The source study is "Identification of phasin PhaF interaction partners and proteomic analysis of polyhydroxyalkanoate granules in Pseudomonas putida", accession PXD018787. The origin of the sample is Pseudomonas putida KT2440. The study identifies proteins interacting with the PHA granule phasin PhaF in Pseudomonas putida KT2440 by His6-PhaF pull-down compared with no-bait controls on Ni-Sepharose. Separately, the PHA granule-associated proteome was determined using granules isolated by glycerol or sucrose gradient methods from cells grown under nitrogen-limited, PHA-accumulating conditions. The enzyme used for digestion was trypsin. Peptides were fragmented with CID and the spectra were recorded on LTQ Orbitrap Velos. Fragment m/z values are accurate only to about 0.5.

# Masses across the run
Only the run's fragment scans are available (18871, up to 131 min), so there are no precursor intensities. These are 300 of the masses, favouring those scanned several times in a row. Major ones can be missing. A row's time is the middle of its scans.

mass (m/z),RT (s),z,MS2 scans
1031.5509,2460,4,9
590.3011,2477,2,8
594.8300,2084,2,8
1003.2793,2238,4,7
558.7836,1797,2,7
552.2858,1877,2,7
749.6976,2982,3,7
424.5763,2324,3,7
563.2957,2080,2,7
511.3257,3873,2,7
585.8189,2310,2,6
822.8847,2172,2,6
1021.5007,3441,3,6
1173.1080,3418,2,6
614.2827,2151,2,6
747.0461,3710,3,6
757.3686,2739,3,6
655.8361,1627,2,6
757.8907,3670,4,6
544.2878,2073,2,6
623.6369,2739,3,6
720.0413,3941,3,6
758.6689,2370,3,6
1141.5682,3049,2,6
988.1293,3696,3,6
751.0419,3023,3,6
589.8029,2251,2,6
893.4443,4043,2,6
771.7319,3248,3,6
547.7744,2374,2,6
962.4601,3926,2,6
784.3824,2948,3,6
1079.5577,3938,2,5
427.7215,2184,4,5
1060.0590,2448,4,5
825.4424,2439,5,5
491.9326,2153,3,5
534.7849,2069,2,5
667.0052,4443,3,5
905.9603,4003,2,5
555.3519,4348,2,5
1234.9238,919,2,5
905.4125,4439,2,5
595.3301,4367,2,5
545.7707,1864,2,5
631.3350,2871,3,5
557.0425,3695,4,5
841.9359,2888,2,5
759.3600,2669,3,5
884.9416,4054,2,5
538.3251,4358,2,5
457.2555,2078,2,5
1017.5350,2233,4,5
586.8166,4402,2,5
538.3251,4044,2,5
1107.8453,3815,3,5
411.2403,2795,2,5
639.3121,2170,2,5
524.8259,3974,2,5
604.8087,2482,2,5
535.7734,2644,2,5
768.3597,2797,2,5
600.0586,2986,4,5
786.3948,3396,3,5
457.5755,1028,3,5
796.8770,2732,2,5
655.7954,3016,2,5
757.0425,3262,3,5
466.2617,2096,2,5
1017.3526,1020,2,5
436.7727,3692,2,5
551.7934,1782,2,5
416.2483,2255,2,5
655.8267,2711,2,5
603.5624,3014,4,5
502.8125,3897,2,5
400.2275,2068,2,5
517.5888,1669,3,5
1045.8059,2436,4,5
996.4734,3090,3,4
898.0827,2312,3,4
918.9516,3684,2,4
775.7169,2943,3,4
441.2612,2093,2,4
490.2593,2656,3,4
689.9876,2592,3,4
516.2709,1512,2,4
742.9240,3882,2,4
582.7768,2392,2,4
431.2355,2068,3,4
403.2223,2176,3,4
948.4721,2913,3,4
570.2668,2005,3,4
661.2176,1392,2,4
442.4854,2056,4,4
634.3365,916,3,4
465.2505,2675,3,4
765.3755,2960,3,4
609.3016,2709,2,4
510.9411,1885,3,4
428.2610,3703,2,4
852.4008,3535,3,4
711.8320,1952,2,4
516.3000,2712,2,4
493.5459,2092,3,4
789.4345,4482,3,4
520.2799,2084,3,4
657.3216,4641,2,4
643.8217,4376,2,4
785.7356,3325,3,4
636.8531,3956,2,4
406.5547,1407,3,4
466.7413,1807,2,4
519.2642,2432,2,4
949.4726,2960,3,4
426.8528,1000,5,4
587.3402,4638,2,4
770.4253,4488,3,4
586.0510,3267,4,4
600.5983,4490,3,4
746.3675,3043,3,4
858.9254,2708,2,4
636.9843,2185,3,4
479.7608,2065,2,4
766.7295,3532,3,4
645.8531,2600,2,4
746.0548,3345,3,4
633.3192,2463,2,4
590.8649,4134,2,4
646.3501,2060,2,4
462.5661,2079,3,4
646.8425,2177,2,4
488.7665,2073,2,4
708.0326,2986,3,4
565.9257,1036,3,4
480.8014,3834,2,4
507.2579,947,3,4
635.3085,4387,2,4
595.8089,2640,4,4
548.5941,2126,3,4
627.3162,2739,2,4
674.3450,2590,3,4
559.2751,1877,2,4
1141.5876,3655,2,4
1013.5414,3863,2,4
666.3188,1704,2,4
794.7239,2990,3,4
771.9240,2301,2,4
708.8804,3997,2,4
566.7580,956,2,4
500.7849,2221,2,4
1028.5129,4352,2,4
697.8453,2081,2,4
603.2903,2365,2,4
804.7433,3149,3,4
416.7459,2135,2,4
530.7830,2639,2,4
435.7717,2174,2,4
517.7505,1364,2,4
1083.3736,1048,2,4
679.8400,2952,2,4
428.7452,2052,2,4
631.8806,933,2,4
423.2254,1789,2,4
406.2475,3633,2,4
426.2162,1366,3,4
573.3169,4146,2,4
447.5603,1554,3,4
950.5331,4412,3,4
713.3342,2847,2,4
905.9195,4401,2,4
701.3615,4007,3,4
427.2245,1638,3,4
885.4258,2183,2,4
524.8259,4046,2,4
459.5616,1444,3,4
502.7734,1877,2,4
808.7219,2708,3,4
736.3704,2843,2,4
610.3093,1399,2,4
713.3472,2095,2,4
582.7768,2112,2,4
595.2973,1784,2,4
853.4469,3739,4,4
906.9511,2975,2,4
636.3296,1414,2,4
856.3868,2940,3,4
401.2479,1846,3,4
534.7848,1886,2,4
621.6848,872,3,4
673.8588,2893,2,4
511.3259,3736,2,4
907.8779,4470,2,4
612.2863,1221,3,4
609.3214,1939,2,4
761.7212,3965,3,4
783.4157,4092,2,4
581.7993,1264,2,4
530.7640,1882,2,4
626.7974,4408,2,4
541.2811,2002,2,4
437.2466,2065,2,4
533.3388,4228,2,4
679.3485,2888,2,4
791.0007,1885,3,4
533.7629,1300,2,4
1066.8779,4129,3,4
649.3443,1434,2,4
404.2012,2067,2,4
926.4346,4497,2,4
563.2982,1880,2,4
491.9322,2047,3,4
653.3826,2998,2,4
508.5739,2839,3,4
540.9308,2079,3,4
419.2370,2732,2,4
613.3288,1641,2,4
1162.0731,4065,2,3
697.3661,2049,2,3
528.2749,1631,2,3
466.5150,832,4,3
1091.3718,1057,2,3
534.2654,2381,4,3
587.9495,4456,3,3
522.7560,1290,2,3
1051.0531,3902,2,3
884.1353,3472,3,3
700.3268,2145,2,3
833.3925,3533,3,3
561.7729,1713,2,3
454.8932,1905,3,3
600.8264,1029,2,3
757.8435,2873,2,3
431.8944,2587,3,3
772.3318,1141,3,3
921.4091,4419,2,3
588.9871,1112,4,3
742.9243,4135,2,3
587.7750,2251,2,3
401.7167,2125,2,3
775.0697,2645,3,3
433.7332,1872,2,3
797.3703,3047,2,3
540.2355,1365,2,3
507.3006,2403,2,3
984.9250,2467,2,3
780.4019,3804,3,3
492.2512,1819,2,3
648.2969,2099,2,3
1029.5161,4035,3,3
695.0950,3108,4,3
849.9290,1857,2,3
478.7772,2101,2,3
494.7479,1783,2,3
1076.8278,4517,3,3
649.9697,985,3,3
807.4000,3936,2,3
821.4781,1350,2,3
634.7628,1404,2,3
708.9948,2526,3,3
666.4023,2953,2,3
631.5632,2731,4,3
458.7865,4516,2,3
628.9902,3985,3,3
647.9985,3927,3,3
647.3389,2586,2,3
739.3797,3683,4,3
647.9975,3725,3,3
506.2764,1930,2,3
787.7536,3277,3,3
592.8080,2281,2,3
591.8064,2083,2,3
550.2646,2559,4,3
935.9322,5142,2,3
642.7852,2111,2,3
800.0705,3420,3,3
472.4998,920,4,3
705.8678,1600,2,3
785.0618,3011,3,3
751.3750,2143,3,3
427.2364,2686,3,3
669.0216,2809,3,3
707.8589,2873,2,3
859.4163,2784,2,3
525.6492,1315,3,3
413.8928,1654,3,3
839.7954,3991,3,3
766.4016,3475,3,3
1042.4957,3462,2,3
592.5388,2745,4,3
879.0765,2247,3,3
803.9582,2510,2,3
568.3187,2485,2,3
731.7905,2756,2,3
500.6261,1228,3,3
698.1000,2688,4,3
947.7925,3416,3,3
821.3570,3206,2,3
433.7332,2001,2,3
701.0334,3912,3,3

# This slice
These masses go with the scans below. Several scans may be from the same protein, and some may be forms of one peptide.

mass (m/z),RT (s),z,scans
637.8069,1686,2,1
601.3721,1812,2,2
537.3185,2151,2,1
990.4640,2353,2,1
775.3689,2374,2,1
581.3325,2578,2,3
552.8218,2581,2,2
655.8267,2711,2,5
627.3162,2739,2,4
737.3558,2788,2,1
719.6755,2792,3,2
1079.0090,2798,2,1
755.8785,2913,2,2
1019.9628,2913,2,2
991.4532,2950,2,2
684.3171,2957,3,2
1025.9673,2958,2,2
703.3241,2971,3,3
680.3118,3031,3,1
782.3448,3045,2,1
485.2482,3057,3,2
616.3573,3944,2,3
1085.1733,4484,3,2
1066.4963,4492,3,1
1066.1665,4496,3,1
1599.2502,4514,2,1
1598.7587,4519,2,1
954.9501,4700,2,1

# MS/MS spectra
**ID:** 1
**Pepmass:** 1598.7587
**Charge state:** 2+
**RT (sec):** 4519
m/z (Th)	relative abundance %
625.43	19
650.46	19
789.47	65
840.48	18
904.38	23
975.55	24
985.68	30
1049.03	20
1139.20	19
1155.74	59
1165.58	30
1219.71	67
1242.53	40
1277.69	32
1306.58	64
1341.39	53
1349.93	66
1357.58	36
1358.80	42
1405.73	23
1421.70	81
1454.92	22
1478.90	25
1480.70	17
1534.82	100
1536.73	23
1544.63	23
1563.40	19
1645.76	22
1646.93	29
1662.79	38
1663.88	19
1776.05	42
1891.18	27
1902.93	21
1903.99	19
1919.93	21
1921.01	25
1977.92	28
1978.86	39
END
Ions assigned:
789.47	y8
904.38	y9
975.55	y10
1219.71	y12
1306.58	y13
1421.70	y14
1919.93	y18
1349.93	y24^2
1563.40	y27^2
985.68	b8
1277.69	b10
1405.73	b11
1776.05	b14
1891.18	b15
1977.92	b16
625.43	y7-NH3
1902.93	y18-NH3
1534.82	y15 or b12
1645.76	b13-NH3 or y16-NH3
1662.79	y16 or b13
1903.99	y18-NH3 13C
1921.01	y18 13C
1978.86	b16 13C
Peptide call: AWQLPLFEEYQEQLDSPFADM(ox)GNIGGPK
Confidence: probable

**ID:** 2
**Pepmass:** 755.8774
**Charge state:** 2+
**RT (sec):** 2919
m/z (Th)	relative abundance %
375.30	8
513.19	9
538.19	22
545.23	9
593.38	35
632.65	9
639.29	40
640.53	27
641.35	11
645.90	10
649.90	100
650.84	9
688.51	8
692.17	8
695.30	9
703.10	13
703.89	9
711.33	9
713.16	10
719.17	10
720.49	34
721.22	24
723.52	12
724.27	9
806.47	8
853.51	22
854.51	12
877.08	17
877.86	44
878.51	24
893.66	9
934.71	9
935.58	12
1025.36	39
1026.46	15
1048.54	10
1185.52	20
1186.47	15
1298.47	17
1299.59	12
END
Ions assigned:
375.30	y3
538.19	y4
639.29	y5
853.51	y7
1025.36	y8
513.19	y8^2
1185.52	y9
593.38	y9^2
1298.47	y10
649.90	y10^2
854.51	y7 13C
1026.46	y8 13C
1186.47	y9 13C
1299.59	y10 13C
Peptide call: LVLC(cam)D(cam)TLTYAER
Confidence: probable

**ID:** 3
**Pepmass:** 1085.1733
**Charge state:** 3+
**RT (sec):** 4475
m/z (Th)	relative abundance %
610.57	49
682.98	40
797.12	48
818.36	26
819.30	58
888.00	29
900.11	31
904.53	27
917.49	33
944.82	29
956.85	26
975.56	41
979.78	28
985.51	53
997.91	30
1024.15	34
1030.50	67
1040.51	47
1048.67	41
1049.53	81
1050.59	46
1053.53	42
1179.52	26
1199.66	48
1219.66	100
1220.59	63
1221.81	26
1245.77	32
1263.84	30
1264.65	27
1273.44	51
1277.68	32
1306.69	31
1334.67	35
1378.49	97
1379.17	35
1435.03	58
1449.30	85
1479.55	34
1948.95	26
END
Ions assigned:
904.53	y9
975.56	y10
1219.66	y12
610.57	y12^2
1306.69	y13
1199.66	y21^2
1273.44	y22^2
1378.49	y24^2
1435.03	y25^2
985.51	b8
1277.68	b10
1220.59	y12 13C
Peptide call: AWQLPLFEEYQEQLD(cam)SPFADM(ox)GNIGGPK
Confidence: unlikely
Other contenders: AWQLPLFEEYQE(cam)QLDSPFADM(ox)GNIGGPK - unlikely; AWQLPLFEE(cam)YQEQLDSPFADM(ox)GNIGGPK - unlikely
Same sequence; the site is what is uncertain.

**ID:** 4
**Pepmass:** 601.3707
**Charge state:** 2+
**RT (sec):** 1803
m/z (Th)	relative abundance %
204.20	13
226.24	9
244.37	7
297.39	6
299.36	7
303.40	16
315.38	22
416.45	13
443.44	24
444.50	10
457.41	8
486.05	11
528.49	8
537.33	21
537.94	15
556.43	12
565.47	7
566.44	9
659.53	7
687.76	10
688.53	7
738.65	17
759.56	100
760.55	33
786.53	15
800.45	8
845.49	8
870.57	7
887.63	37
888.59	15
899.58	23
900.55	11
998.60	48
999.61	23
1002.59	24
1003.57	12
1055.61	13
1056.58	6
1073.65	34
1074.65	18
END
Ions assigned:
204.20	y2
303.40	y3
416.45	y4
759.56	y7
887.63	y8
1002.59	y9
1073.65	y10
537.33	y10^2
315.38	b3
443.44	b4
786.53	b7
899.58	b8
998.60	b9
1055.61	b10
870.57	y8-NH3
297.39	b3-H2O
659.53	a6
528.49	b10^2 or y10-H2O^2
444.50	b4 13C
760.55	y7 13C
888.59	y8 13C
900.55	b8 13C
999.61	b9 13C
1003.57	y9 13C
1074.65	y10 13C
Peptide call: KADKPFVLVGK
Confidence: probable

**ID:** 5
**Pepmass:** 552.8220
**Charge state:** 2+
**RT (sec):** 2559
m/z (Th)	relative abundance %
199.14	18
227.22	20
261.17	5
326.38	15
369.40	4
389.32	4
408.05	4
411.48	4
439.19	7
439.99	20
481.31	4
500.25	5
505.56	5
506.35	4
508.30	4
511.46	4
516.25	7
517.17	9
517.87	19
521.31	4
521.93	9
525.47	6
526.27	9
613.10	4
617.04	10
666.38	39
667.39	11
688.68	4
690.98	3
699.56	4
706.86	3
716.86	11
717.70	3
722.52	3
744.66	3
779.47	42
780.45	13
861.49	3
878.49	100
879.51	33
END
Ions assigned:
261.17	y3
389.32	y4
666.38	y6
779.47	y7
878.49	y8
439.99	y8^2
227.22	b2
326.38	b3
861.49	y8-NH3
699.56	b6-NH3
199.14	a2
411.48	a4
525.47	a5
667.39	y6 13C
780.45	y7 13C
879.51	y8 13C
Peptide call: LIVLNYQGGK
Confidence: confident

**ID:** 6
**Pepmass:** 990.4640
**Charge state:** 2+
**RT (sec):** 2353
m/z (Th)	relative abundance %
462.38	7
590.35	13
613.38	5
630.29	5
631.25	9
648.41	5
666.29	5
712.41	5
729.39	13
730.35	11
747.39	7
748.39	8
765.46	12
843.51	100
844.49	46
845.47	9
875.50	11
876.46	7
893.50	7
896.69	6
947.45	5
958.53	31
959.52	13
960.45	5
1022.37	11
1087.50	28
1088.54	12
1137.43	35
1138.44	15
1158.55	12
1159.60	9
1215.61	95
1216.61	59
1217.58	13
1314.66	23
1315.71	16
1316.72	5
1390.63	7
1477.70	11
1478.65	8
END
Ions assigned:
462.38	y4
590.35	y5
843.51	y8
958.53	y9
1087.50	y10
1158.55	y11
1215.61	y12
1314.66	y13
1477.70	y14
896.69	y17^2
947.45	y18^2
666.29	b6
765.46	b7
893.50	b9
1022.37	b10
1137.43	b11
1390.63	b14
729.39	y7-NH3
648.41	b6-H2O
747.39	b7-H2O
748.39	b7-NH3
875.50	b9-H2O
844.49	y8 13C
959.52	y9 13C
1088.54	y10 13C
1138.44	b11 13C
1159.60	y11 13C
1216.61	y12 13C
1315.71	y13 13C
1478.65	y14 13C
Peptide call: STGQEYVGAEDPGVQSVTR
Confidence: confident

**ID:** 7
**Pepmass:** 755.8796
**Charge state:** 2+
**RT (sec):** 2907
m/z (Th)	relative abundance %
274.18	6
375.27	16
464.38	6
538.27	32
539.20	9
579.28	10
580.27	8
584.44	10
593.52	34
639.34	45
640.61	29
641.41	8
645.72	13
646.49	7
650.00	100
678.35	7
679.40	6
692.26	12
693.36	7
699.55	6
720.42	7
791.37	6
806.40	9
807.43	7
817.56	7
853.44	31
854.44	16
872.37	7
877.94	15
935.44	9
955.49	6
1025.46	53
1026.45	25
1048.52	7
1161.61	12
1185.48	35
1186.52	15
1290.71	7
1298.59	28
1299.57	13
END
Same precursor as scan 2 and at about the same time. Shared peaks include scan 2's y4, y5, y7, y8, y9, y9^2, y10 and y10^2.
Ions assigned:
375.27	y3
538.27	y4
639.34	y5
853.44	y7
1025.46	y8
1185.48	y9
593.52	y9^2
1298.59	y10
650.00	y10^2
699.55	y11^2
872.37	b7
584.44	y9-H2O^2
955.49	b8-H2O
539.20	y4 13C
1026.45	y8 13C
1186.52	y9 13C
1299.57	y10 13C
Peptide call: LVLC(cam)D(cam)TLTYAER
Confidence: probable

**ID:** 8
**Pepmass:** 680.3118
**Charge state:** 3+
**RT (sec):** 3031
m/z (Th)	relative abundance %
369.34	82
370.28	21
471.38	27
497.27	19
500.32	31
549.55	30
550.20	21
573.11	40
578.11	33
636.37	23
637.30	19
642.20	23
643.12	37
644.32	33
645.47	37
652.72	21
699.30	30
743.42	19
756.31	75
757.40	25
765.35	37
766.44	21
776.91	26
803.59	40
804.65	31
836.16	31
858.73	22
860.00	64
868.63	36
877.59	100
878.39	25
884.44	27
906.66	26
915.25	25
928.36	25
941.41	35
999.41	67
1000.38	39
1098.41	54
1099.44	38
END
Ions assigned:
369.34	y3
497.27	y4
699.30	y6
756.31	y7
884.44	y8
941.41	y9
471.38	y9^2
877.59	y17^2
765.35	b7
928.36	b8
999.41	b9
500.32	b9^2
1098.41	b10
549.55	b10^2
578.11	b11^2
642.20	b12^2
836.16	b16^2
370.28	y3 13C
757.40	y7 13C
766.44	b7 13C
1000.38	b9 13C
1099.44	b10 13C
Peptide call: (cam)-DLGM(ox)GAFYAVGQGSDQPPR
Confidence: possible
Other contenders: D(cam)LGM(ox)GAFYAVGQGSDQPPR - unlikely
Same sequence; the site is what is uncertain.

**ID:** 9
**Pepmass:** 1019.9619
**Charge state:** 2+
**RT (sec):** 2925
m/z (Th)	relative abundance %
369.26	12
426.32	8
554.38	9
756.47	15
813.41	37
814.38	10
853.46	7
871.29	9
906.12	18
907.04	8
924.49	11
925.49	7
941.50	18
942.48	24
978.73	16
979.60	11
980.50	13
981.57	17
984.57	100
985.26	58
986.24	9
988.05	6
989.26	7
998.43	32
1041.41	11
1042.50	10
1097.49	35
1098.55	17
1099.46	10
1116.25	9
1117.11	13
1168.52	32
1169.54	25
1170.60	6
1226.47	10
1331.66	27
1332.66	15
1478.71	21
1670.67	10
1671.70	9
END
Ions assigned:
369.26	y3
756.47	y6
813.41	y7
941.50	y8
998.43	y9
1097.49	y10
1168.52	y11
1331.66	y12
1478.71	y13
906.12	y17^2
871.29	b8
942.48	b9
1041.41	b10
1226.47	b12
1670.67	b16
980.50	y9-H2O
981.57	y9-NH3
853.46	b8-H2O
924.49	b9-H2O or y8-NH3
814.38	y7 13C
1169.54	y11 13C
1332.66	y12 13C
1671.70	b16 13C
Peptide call: DLGM(ox)GAFYAVGQGSD(cam)QPPR
Confidence: likely

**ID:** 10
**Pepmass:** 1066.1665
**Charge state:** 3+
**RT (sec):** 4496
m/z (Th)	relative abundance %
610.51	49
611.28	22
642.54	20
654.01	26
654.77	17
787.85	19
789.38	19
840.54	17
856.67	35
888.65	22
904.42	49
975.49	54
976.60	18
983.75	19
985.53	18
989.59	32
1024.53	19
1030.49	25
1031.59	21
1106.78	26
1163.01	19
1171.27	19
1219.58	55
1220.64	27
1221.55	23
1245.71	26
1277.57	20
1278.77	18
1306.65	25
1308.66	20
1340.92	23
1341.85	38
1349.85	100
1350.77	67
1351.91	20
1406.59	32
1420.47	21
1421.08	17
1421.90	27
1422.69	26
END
The same neutral mass as scan 1, in a different charge state and at about the same time. The peaks in common include scan 1's b8, b10, y8, y9, y10, y12, y13 and y24^2.
Ions assigned:
642.54	y7
789.38	y8
904.42	y9
975.49	y10
1219.58	y12
610.51	y12^2
1306.65	y13
654.01	y13^2
1106.78	y20^2
1171.27	y21^2
1349.85	y24^2
1406.59	y25^2
856.67	b7
985.53	b8
1277.57	b10
888.65	b14^2
989.59	b16^2
1420.47	b24^2
976.60	y10 13C
1220.64	y12 13C
1278.77	b10 13C
Peptide call: AWQLPLFEEYQEQLDSPFADM(ox)GNIGGPK
Confidence: probable

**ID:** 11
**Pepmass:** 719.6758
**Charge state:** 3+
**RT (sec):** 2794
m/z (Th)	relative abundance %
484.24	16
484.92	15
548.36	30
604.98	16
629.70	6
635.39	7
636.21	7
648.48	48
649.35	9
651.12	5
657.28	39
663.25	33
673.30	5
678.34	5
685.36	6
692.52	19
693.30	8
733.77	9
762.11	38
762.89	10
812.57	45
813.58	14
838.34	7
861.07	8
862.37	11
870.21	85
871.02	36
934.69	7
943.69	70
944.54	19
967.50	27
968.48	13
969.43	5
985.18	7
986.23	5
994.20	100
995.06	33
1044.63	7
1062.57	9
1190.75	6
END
Ions assigned:
685.36	y5
967.50	y9
484.24	y9^2
548.36	y10^2
604.98	y11^2
648.48	y12^2
733.77	y14^2
762.11	y15^2
812.57	y16^2
943.69	y18^2
994.20	y19^2
663.25	y19^3
635.39	b6
692.52	b7
862.37	b9
1062.57	b11
1190.75	b12
673.30	b14^2
861.07	y17-H2O^2
934.69	y18-H2O^2
985.18	y19-H2O^2
1044.63	b11-H2O
870.21	y17^2 or y8
968.48	y9 13C
Peptide call: GITFDTGGISLKPGAGM(ox)DEM(ox)K
Confidence: probable

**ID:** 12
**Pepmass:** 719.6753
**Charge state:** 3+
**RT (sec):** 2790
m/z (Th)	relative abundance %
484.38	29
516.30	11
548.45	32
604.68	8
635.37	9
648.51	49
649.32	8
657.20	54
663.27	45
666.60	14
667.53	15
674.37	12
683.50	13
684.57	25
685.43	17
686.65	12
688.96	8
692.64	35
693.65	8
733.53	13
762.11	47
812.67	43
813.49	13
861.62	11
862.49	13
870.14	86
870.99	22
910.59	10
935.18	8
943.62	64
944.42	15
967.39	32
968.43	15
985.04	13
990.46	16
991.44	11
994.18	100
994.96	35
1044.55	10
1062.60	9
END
The same precursor as scan 11 and at about the same time. Recurring here: scan 11's y10^2, y12^2, y14^2, y15^2, y16^2, y18^2, y19^2 and y19^3.
Ions assigned:
967.39	y9
484.38	y9^2
548.45	y10^2
648.51	y12^2
733.53	y14^2
762.11	y15^2
812.67	y16^2
870.14	y17^2
943.62	y18^2
994.18	y19^2
663.27	y19^3
635.37	b6
692.64	b7
862.49	b9
1062.60	b11
516.30	b5-H2O
674.37	b7-H2O
693.65	b7 13C
968.43	y9 13C
Peptide call: GITFDTGGISLKPGAGM(ox)DEM(ox)K
Confidence: probable

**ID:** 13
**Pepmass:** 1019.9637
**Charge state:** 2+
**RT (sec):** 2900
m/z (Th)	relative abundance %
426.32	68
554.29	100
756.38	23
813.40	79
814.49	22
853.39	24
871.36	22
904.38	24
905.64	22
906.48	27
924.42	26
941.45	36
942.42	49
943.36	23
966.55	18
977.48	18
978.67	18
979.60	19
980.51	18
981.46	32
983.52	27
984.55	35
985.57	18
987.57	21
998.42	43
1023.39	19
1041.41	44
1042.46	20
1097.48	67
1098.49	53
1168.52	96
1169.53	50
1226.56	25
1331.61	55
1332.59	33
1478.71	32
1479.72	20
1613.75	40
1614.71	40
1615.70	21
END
Ions assigned: nothing assigned
Peptide call: no peptide assigned

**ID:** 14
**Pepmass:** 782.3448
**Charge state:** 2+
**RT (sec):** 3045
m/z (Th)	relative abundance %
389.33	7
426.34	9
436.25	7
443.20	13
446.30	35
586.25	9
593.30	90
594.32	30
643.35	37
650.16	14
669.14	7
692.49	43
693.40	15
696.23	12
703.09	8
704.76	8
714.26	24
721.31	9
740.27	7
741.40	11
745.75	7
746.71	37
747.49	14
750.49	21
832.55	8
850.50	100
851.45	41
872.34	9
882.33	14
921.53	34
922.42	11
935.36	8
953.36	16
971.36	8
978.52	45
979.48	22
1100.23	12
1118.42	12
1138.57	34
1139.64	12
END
Ions assigned:
389.33	y3
446.30	y4
593.30	y5
692.49	y6
850.50	y8
921.53	y9
978.52	y10
1138.57	y11
586.25	b4
714.26	b6
872.34	b8
971.36	b9
1118.42	b10
832.55	y8-H2O
696.23	b6-H2O
953.36	b9-H2O
643.35	y12^2 or b5
594.32	y5 13C
693.40	y6 13C
851.45	y8 13C
922.42	y9 13C
979.48	y10 13C
1139.64	y11 13C
Peptide call: YDM(ox)C(cam)GAASVFGTLR
Confidence: confident

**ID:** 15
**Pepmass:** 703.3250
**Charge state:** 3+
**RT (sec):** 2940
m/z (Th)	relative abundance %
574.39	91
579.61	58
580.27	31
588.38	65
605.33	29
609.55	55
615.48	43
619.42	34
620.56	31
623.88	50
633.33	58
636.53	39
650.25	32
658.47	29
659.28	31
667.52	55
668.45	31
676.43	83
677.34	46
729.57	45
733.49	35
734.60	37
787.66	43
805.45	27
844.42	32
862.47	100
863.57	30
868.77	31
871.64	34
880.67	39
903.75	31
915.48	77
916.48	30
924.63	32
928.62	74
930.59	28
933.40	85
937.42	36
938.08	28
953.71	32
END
Ions assigned:
633.33	y6
805.45	y8
862.47	y9
933.40	y10
787.66	y15^2
937.42	y17^2
588.38	b9^2
623.88	b10^2
924.63	b16^2
863.57	y9 13C
Peptide call: AYNWAH(cam)M(ox)DIAGTAWVSGGK
Confidence: unlikely
Other contenders: AYNWAHM(ox)D(cam)IAGTAWVSGGK - unlikely; (cam)-AYNWAHM(ox)DIAGTAWVSGGK - unlikely
Same sequence; the site is what is uncertain.

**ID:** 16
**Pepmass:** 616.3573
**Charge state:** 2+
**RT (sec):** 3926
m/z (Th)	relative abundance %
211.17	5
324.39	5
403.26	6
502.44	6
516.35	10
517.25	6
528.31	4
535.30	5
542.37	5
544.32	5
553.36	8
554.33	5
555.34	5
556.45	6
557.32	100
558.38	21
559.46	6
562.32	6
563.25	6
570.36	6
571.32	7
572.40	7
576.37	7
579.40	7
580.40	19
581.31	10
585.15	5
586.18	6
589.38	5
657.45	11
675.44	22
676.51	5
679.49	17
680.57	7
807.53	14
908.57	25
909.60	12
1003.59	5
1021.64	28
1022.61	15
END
Ions assigned:
403.26	y3
516.35	y4
679.49	y5
807.53	y6
908.57	y7
1021.64	y8
211.17	b2
324.39	b3
553.36	b5
1003.59	y8-H2O
535.30	b5-H2O
680.57	y5 13C
909.60	y7 13C
1022.61	y8 13C
Peptide call: PLLTQYLLDR
Confidence: probable

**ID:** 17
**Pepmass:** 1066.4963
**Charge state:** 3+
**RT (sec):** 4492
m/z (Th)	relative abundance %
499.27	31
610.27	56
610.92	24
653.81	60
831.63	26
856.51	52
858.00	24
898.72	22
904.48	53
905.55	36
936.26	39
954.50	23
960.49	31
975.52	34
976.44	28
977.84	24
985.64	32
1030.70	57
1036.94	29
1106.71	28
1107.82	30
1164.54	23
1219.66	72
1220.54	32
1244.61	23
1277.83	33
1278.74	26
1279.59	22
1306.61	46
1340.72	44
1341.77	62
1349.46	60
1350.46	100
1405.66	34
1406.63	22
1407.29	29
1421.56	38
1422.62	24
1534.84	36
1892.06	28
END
Ions assigned:
904.48	y9
975.52	y10
1219.66	y12
610.27	y12^2
653.81	y13^2
1421.56	y14
960.49	y18^2
1106.71	y20^2
1244.61	y22^2
1349.46	y24^2
499.27	b4
856.51	b7
985.64	b8
1277.83	b10
1405.66	b11
1306.61	y13 or b22^2
1534.84	y15 or b12
905.55	y9 13C
1220.54	y12 13C
1278.74	b10 13C
1406.63	b11 13C
1422.62	y14 13C
Peptide call: AWQLPLFEEYQEQLDSPFADM(ox)GNIGGPK isolated at M+1
Confidence: probable

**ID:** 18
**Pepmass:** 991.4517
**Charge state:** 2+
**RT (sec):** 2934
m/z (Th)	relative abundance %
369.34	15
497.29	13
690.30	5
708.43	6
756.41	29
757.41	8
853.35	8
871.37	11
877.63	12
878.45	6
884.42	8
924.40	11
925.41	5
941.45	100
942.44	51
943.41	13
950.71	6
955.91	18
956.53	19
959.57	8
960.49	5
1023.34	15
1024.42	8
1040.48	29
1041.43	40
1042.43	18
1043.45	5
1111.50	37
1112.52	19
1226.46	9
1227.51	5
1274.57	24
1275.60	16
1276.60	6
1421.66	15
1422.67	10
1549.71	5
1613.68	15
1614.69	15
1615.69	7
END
Ions assigned:
369.34	y3
497.29	y4
756.41	y7
884.42	y8
941.45	y9
1040.48	y10
1111.50	y11
1274.57	y12
1421.66	y13
1549.71	y15
877.63	y17^2
708.43	b7
871.37	b8
1041.43	b10
1226.46	b12
1613.68	b16
690.30	b7-H2O
853.35	b8-H2O
924.40	b9-H2O or y9-NH3
1023.34	b10-H2O or y10-NH3
757.41	y7 13C
1042.43	b10 13C
1112.52	y11 13C
1227.51	b12 13C
1275.60	y12 13C
1422.67	y13 13C
1614.69	b16 13C
Peptide call: DLGM(ox)GAFYAVGQGSDQPPR
Confidence: confident

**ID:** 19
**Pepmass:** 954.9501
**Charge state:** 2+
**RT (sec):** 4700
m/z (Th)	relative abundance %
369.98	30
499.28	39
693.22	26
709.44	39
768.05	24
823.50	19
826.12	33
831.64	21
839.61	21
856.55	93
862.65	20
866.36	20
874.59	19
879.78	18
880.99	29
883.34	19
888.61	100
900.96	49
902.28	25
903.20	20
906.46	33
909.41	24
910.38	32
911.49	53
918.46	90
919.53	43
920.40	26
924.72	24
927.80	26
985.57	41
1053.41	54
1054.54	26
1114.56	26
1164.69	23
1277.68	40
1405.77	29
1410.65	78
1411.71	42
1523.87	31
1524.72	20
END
Compared with scan 10, the neutral mass is about 1287.59 Da lighter. The peaks in common include that scan's b7, b8 and b10.
Ions assigned:
1053.41	y8
1410.65	y11
1523.87	y12
499.28	b4
709.44	b6
856.55	b7
985.57	b8
1114.56	b9
1277.68	b10
1405.77	b11
1054.54	y8 13C
1411.71	y11 13C
1524.72	y12 13C
Peptide call: AWQLPLFEEYQEQLD
Confidence: confident

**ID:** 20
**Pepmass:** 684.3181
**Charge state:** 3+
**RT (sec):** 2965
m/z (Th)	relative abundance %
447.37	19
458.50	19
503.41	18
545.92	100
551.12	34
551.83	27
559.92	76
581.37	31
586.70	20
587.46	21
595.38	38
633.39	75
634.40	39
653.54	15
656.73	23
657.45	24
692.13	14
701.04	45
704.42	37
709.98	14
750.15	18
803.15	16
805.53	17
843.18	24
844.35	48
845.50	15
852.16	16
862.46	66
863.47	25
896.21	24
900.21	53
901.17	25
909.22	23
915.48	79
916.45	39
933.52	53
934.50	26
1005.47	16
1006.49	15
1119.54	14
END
Ions assigned:
447.37	y5
633.39	y6
704.42	y7
805.53	y8
862.46	y9
933.52	y10
581.37	y12^2
852.16	y16^2
909.22	y17^2
1005.47	b8
503.41	b8^2
559.92	b9^2
595.38	b10^2
709.98	b13^2
803.15	b14^2
896.21	b16^2
458.50	y10-H2O^2
701.04	b13-H2O^2
634.40	y6 13C
863.47	y9 13C
934.50	y10 13C
Peptide call: AYNWAHM(ox)DIAGTAWVSGGK
Confidence: probable

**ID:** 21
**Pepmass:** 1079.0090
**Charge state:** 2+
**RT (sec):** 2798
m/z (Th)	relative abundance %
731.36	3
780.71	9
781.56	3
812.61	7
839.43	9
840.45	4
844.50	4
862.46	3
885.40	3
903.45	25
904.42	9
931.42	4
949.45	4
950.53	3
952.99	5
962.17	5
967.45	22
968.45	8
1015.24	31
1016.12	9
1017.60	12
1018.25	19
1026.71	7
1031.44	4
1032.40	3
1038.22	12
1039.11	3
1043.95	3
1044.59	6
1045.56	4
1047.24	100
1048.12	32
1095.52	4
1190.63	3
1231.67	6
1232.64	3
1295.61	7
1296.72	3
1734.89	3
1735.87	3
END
The same neutral mass as scan 12, in a different charge state and at about the same time. Shared peaks include scan 12's b9, y9 and y16^2.
Ions assigned:
967.45	y9
1095.52	y10
1295.61	y12
812.61	y16^2
862.46	b9
1734.89	b18
731.36	b8-H2O
844.50	b9-H2O
931.42	b10-H2O
1044.59	b11-H2O
968.45	y9 13C
1045.56	b11-H2O 13C
1296.72	y12 13C
1735.87	b18 13C
Peptide call: GITFDTGGISLKPGAGM(ox)DEM(ox)K
Confidence: probable

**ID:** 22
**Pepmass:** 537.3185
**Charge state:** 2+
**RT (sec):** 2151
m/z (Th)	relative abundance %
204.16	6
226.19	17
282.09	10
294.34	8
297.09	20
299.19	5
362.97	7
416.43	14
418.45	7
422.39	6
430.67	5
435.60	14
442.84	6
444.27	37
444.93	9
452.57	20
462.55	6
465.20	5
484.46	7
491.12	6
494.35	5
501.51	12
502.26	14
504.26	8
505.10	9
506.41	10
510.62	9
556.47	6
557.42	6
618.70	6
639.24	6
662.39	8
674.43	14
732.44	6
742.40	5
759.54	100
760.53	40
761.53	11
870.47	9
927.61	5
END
Against scan 4, this peptide measures about 128.10 Da lighter. The peaks in common include scan 4's y2, y4 and y7. Shifted by that mass: that scan's b9 to 870.47 (b8 here), b10 to 927.61 (b9 here).
Ions assigned:
204.16	y2
416.43	y4
662.39	y6
759.54	y7
444.27	y8^2
502.26	y9^2
870.47	b8
927.61	b9
742.40	y7-NH3
297.09	b3-H2O
760.53	y7 13C
Peptide call: ADKPFVLVGK
Confidence: confident

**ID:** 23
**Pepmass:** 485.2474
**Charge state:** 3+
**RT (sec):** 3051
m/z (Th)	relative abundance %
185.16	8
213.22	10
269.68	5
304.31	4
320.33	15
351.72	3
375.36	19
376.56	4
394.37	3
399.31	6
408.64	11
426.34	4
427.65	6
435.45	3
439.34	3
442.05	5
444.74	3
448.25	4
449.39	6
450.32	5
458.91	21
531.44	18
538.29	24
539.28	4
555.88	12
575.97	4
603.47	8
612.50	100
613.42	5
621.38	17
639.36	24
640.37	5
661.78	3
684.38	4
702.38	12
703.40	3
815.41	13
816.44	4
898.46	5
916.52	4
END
Relative to scan 2, the neutral mass is about 57.02 Da lighter. Recurring here: that scan's y3, y4 and y5.
Ions assigned:
304.31	y2
375.36	y3
538.29	y4
269.68	y4^2
639.36	y5
320.33	y5^2
213.22	b2
702.38	b6
351.72	b6^2
815.41	b7
408.64	b7^2
916.52	b8
458.91	b8^2
575.97	b10^2
555.88	y9-H2O^2
612.50	y10-H2O^2
684.38	b6-H2O
399.31	b7-H2O^2
898.46	b8-H2O
531.44	b9-H2O^2
185.16	a2
621.38	y10^2 or y5-H2O
539.28	y4 13C
703.40	b6 13C
816.44	b7 13C
Peptide call: LVLC(cam)DTLTYAER
Confidence: confident

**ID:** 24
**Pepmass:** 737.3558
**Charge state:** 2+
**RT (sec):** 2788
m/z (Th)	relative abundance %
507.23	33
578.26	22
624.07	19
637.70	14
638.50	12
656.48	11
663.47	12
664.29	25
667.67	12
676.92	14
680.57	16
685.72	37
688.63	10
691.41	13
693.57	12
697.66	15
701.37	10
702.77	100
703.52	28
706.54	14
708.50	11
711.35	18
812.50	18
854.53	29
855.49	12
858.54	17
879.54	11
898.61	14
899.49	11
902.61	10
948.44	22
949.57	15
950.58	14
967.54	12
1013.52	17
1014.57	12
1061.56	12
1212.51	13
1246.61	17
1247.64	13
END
Ions assigned:
507.23	y4
578.26	y5
691.41	y6
948.44	y8
1061.56	y9
1246.61	y11
624.07	y11^2
680.57	y12^2
967.54	b9
879.54	b8-NH3
1247.64	y11 13C
Peptide call: NIGQIEQLAGC(cam)DR
Confidence: confident

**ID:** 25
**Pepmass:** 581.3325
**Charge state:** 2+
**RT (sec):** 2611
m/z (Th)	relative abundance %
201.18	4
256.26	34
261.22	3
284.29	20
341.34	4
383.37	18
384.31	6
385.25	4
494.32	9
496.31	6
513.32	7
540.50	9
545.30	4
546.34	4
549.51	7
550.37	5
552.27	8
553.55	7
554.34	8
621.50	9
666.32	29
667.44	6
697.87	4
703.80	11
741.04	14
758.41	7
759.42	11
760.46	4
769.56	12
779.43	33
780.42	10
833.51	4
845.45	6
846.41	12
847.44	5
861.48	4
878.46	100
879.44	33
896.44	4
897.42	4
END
Relative to scan 5, this peptide measures about 57.02 Da heavier. Recurring here: scan 5's y3, y6, y7 and y8. Moved by the same mass: scan 5's b2 to 284.29, b3 to 383.37.
Ions assigned:
261.22	y3
552.27	y5
666.32	y6
779.43	y7
878.46	y8
284.29	b2
383.37	b3
496.31	b4
861.48	y8-NH3
256.26	a2
384.31	b3 13C
667.44	y6 13C
780.42	y7 13C
879.44	y8 13C
Peptide call: (cam)-LIVLNYQGGK
Confidence: likely

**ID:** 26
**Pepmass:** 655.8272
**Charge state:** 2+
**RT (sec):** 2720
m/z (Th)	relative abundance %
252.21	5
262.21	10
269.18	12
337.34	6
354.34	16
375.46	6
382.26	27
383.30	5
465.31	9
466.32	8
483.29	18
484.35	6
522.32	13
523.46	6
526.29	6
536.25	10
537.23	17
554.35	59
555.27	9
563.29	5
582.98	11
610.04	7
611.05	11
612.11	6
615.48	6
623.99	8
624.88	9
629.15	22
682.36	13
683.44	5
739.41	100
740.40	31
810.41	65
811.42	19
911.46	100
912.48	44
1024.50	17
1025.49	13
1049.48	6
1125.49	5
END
Ions assigned:
262.21	y2
522.32	y4
682.36	y5
739.41	y6
810.41	y7
911.46	y8
1024.50	y9
1125.49	y10
563.29	y10^2
1049.48	b10
582.98	y11-H2O^2
269.18	b3-H2O
382.26	b4-H2O
483.29	b5-H2O
554.35	b6-H2O
383.30	b4-H2O 13C
484.35	b5-H2O 13C
523.46	y4 13C
555.27	b6-H2O 13C
683.44	y5 13C
740.40	y6 13C
811.42	y7 13C
912.48	y8 13C
1025.49	y9 13C
Peptide call: (cam)-AGTITAGC(cam)FLSR
Confidence: likely

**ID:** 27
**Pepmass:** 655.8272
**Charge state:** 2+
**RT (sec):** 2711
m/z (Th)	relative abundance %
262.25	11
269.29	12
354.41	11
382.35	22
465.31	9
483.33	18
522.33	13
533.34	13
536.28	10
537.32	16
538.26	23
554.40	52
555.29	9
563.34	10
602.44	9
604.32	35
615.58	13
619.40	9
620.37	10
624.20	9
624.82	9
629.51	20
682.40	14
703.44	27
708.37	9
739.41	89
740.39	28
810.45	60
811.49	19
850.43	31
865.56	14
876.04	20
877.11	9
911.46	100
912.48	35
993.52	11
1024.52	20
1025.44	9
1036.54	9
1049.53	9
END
Ions assigned:
262.25	y2
522.33	y4
682.40	y5
739.41	y6
810.45	y7
911.46	y8
1024.52	y9
563.34	y10^2
629.51	b7
1049.53	b10
483.33	b5-H2O
554.40	b6-H2O or y10-H2O^2
740.39	y6 13C
811.49	y7 13C
912.48	y8 13C
1025.44	y9 13C
Peptide call: (cam)-AGTITAGC(cam)FLSR
Confidence: possible

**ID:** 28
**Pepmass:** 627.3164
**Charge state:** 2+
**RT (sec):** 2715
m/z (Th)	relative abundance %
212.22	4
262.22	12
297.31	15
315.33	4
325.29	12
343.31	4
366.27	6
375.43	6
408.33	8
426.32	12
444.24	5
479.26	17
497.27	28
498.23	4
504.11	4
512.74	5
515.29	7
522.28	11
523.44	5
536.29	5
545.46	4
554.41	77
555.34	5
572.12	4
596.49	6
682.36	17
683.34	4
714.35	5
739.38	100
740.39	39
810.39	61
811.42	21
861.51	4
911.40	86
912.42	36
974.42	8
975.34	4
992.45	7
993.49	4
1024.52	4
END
Ions assigned:
262.22	y2
375.43	y3
522.28	y4
682.36	y5
739.38	y6
810.39	y7
911.40	y8
1024.52	y9
512.74	y9^2
343.31	b4
444.24	b5
515.29	b6
992.45	b10
212.22	b3-H2O
325.29	b4-H2O
426.32	b5-H2O
497.27	b6-H2O
714.35	b8-H2O
861.51	b9-H2O
974.42	b10-H2O
315.33	a4
554.41	y10-H2O^2 or b7-H2O
498.23	b6-H2O 13C
523.44	y4 13C
683.34	y5 13C
740.39	y6 13C
811.42	y7 13C
912.42	y8 13C
975.34	b10-H2O 13C
993.49	b10 13C
Peptide call: AGTITAGC(cam)FLSR
Confidence: confident

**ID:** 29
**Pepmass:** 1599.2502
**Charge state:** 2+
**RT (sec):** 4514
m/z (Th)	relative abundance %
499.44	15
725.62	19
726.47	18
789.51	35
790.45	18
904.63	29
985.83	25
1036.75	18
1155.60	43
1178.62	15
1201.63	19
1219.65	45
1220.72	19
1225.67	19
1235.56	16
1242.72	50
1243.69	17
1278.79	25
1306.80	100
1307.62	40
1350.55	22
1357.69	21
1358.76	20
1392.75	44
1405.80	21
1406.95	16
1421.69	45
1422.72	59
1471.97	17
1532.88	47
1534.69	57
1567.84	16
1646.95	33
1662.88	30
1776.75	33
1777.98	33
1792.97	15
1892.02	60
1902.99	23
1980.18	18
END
Ions assigned:
789.51	y8
904.63	y9
1219.65	y12
1306.80	y13
1421.69	y14
1792.97	y17
1350.55	y24^2
499.44	b4
985.83	b8
1405.80	b11
1776.75	b14
1892.02	b15
1201.63	y12-H2O
1902.99	y18-H2O
1534.69	y15 or b12
790.45	y8 13C
1220.72	y12 13C
1307.62	y13 13C
Peptide call: AWQLPLFEEYQEQ(deam)LDSPFADM(ox)GNIGGPK
Confidence: unlikely
Other contenders: AWQLPLFEEYQ(deam)EQLDSPFADM(ox)GNIGGPK - unlikely; AWQ(deam)LPLFEEYQEQLDSPFADM(ox)GNIGGPK - unlikely; AWQLPLFEEYQEQLDSPFADM(ox)GNIGGPK isolated at M+1 - unlikely
A deamidated peptide is hard to tell from a heavier isotope of the unmodified one.

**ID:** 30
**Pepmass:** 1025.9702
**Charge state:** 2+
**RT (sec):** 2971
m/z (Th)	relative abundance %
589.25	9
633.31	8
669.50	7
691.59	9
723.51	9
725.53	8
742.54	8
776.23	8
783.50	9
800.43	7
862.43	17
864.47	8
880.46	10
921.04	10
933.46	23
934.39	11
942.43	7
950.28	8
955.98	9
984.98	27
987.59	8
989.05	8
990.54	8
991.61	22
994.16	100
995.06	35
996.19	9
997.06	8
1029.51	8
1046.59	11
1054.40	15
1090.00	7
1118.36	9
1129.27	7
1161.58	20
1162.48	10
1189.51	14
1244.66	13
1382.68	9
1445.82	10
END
The same neutral mass as scan 20, in a different charge state and at about the same time. Recurring here: scan 20's y6, y9 and y10.
Ions assigned:
633.31	y6
862.43	y9
933.46	y10
1046.59	y11
1161.58	y12
1445.82	y14
723.51	y14^2
990.54	y18^2
1118.36	b9
1189.51	b10
1029.51	y11-NH3
589.25	b5-NH3
934.39	y10 13C
1162.48	y12 13C
Peptide call: AYNWAHM(ox)DIAGTAWVSGGK
Confidence: probable

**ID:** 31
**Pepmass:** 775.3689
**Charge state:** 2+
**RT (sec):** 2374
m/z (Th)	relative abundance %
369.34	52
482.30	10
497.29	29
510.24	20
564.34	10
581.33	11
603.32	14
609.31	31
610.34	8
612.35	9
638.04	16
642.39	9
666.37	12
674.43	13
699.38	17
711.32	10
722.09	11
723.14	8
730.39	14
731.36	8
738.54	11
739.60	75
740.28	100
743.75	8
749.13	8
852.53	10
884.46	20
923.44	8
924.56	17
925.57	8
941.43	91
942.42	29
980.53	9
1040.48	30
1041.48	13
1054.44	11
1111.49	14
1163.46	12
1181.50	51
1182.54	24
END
Relative to scan 18, the neutral mass is about 432.17 Da lighter. Recurring here: scan 18's y3, y4, y8, y9, y10 and y11. Moved by the same mass: scan 18's b10 to 609.31 (b6 here), b16 to 1181.50 (b12 here).
Ions assigned:
369.34	y3
497.29	y4
612.35	y5
699.38	y6
884.46	y8
941.43	y9
1040.48	y10
1111.49	y11
638.04	y12^2
711.32	y13^2
510.24	b5
609.31	b6
666.37	b7
1181.50	b12
923.44	y9-H2O
1163.46	b12-H2O
482.30	a5
581.33	a6
610.34	b6 13C
942.42	y9 13C
1041.48	y10 13C
1182.54	b12 13C
Peptide call: GAFYAVGQGSDQPPR
Confidence: confident

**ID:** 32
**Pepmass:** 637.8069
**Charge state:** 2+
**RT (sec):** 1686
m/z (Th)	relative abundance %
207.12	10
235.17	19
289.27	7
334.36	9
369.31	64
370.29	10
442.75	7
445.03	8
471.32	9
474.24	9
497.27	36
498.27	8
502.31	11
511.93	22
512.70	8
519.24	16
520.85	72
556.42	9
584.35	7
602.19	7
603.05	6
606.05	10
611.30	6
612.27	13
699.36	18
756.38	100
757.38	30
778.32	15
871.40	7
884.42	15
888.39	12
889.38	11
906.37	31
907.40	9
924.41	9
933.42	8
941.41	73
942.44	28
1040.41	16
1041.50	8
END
Compared with scan 31, the neutral mass is about 275.12 Da lighter. Recurring here: that scan's y3, y4, y5, y6, y8, y9 and y10. Moved by the same mass: scan 31's b5 to 235.17 (b2 here), b6 to 334.36 (b3 here), b12 to 906.37 (b9 here).
Ions assigned:
369.31	y3
497.27	y4
612.27	y5
699.36	y6
756.38	y7
884.42	y8
442.75	y8^2
941.41	y9
471.32	y9^2
1040.41	y10
520.85	y10^2
556.42	y11^2
235.17	b2
334.36	b3
519.24	b5
778.32	b8
906.37	b9
924.41	y9-NH3
511.93	y10-H2O^2
502.31	b5-NH3
888.39	b9-H2O
207.12	a2
370.29	y3 13C
498.27	y4 13C
757.38	y7 13C
907.40	b9 13C
942.44	y9 13C
1041.50	y10 13C
Peptide call: YAVGQGSDQPPR
Confidence: confident

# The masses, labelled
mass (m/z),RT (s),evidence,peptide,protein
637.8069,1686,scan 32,YAVGQGSDQPPR,pepA
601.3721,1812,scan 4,KADKPFVLVGK,pepA
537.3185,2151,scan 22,ADKPFVLVGK,pepA
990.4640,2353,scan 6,STGQEYVGAEDPGVQSVTR,tal
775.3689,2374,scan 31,GAFYAVGQGSDQPPR,pepA
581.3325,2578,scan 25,(cam)-LIVLNYQGGK (uncertain),"pepA, if the peptide is right"
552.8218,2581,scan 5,LIVLNYQGGK,pepA
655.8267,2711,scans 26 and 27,(cam)-AGTITAGC(cam)FLSR (uncertain),"pepA, if the peptide is right"
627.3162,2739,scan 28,AGTITAGC(cam)FLSR,pepA
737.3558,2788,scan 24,NIGQIEQLAGC(cam)DR,tal
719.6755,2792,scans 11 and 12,GITFDTGGISLKPGAGM(ox)DEM(ox)K,pepA
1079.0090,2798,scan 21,GITFDTGGISLKPGAGM(ox)DEM(ox)K,pepA
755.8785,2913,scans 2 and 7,LVLC(cam)D(cam)TLTYAER,pepA
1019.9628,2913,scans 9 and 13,DLGM(ox)GAFYAVGQGSD(cam)QPPR (uncertain),"pepA, if the peptide is right"
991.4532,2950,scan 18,DLGM(ox)GAFYAVGQGSDQPPR,pepA
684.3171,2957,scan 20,AYNWAHM(ox)DIAGTAWVSGGK,pepA
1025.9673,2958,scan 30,AYNWAHM(ox)DIAGTAWVSGGK,pepA
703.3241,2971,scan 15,AYNWAH(cam)M(ox)DIAGTAWVSGGK (only a guess),"pepA, if the peptide is right"
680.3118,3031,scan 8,(cam)-DLGM(ox)GAFYAVGQGSDQPPR (only a guess),"pepA, if the peptide is right"
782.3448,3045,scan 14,YDM(ox)C(cam)GAASVFGTLR,pepA
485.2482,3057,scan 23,LVLC(cam)DTLTYAER,pepA
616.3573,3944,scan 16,PLLTQYLLDR,pepA
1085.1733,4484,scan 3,AWQLPLFEEYQEQLD(cam)SPFADM(ox)GNIGGPK (only a guess),"pepA, if the peptide is right"
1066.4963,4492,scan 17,AWQLPLFEEYQEQLDSPFADM(ox)GNIGGPK isolated at M+1,pepA
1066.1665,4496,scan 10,AWQLPLFEEYQEQLDSPFADM(ox)GNIGGPK,pepA
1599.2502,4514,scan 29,AWQLPLFEEYQEQ(deam)LDSPFADM(ox)GNIGGPK (uncertain),pepA
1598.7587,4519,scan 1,AWQLPLFEEYQEQLDSPFADM(ox)GNIGGPK,pepA
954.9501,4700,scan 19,AWQLPLFEEYQEQLD,pepA

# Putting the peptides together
- Scans 1, 2, 4, 5, 7, 10, 11, 12, 14, 16, 17, 18, 19, 20, 21, 22, 23, 28, 29, 30, 31 and 32: 14 peptides of Probable cytosol aminopeptidase (pepA, Q88P73). These scans cover residues 228-302, 354-365, 414-453, 457-475 and 485-494 of its 497 residues. Scans 3, 8, 9, 15, 25, 26 and 27 may belong here too.
- Scans 6 and 24: 2 peptides of Transaldolase (tal, Q88KX1). These scans cover residues 182-200 and 221-233 of its 308 residues.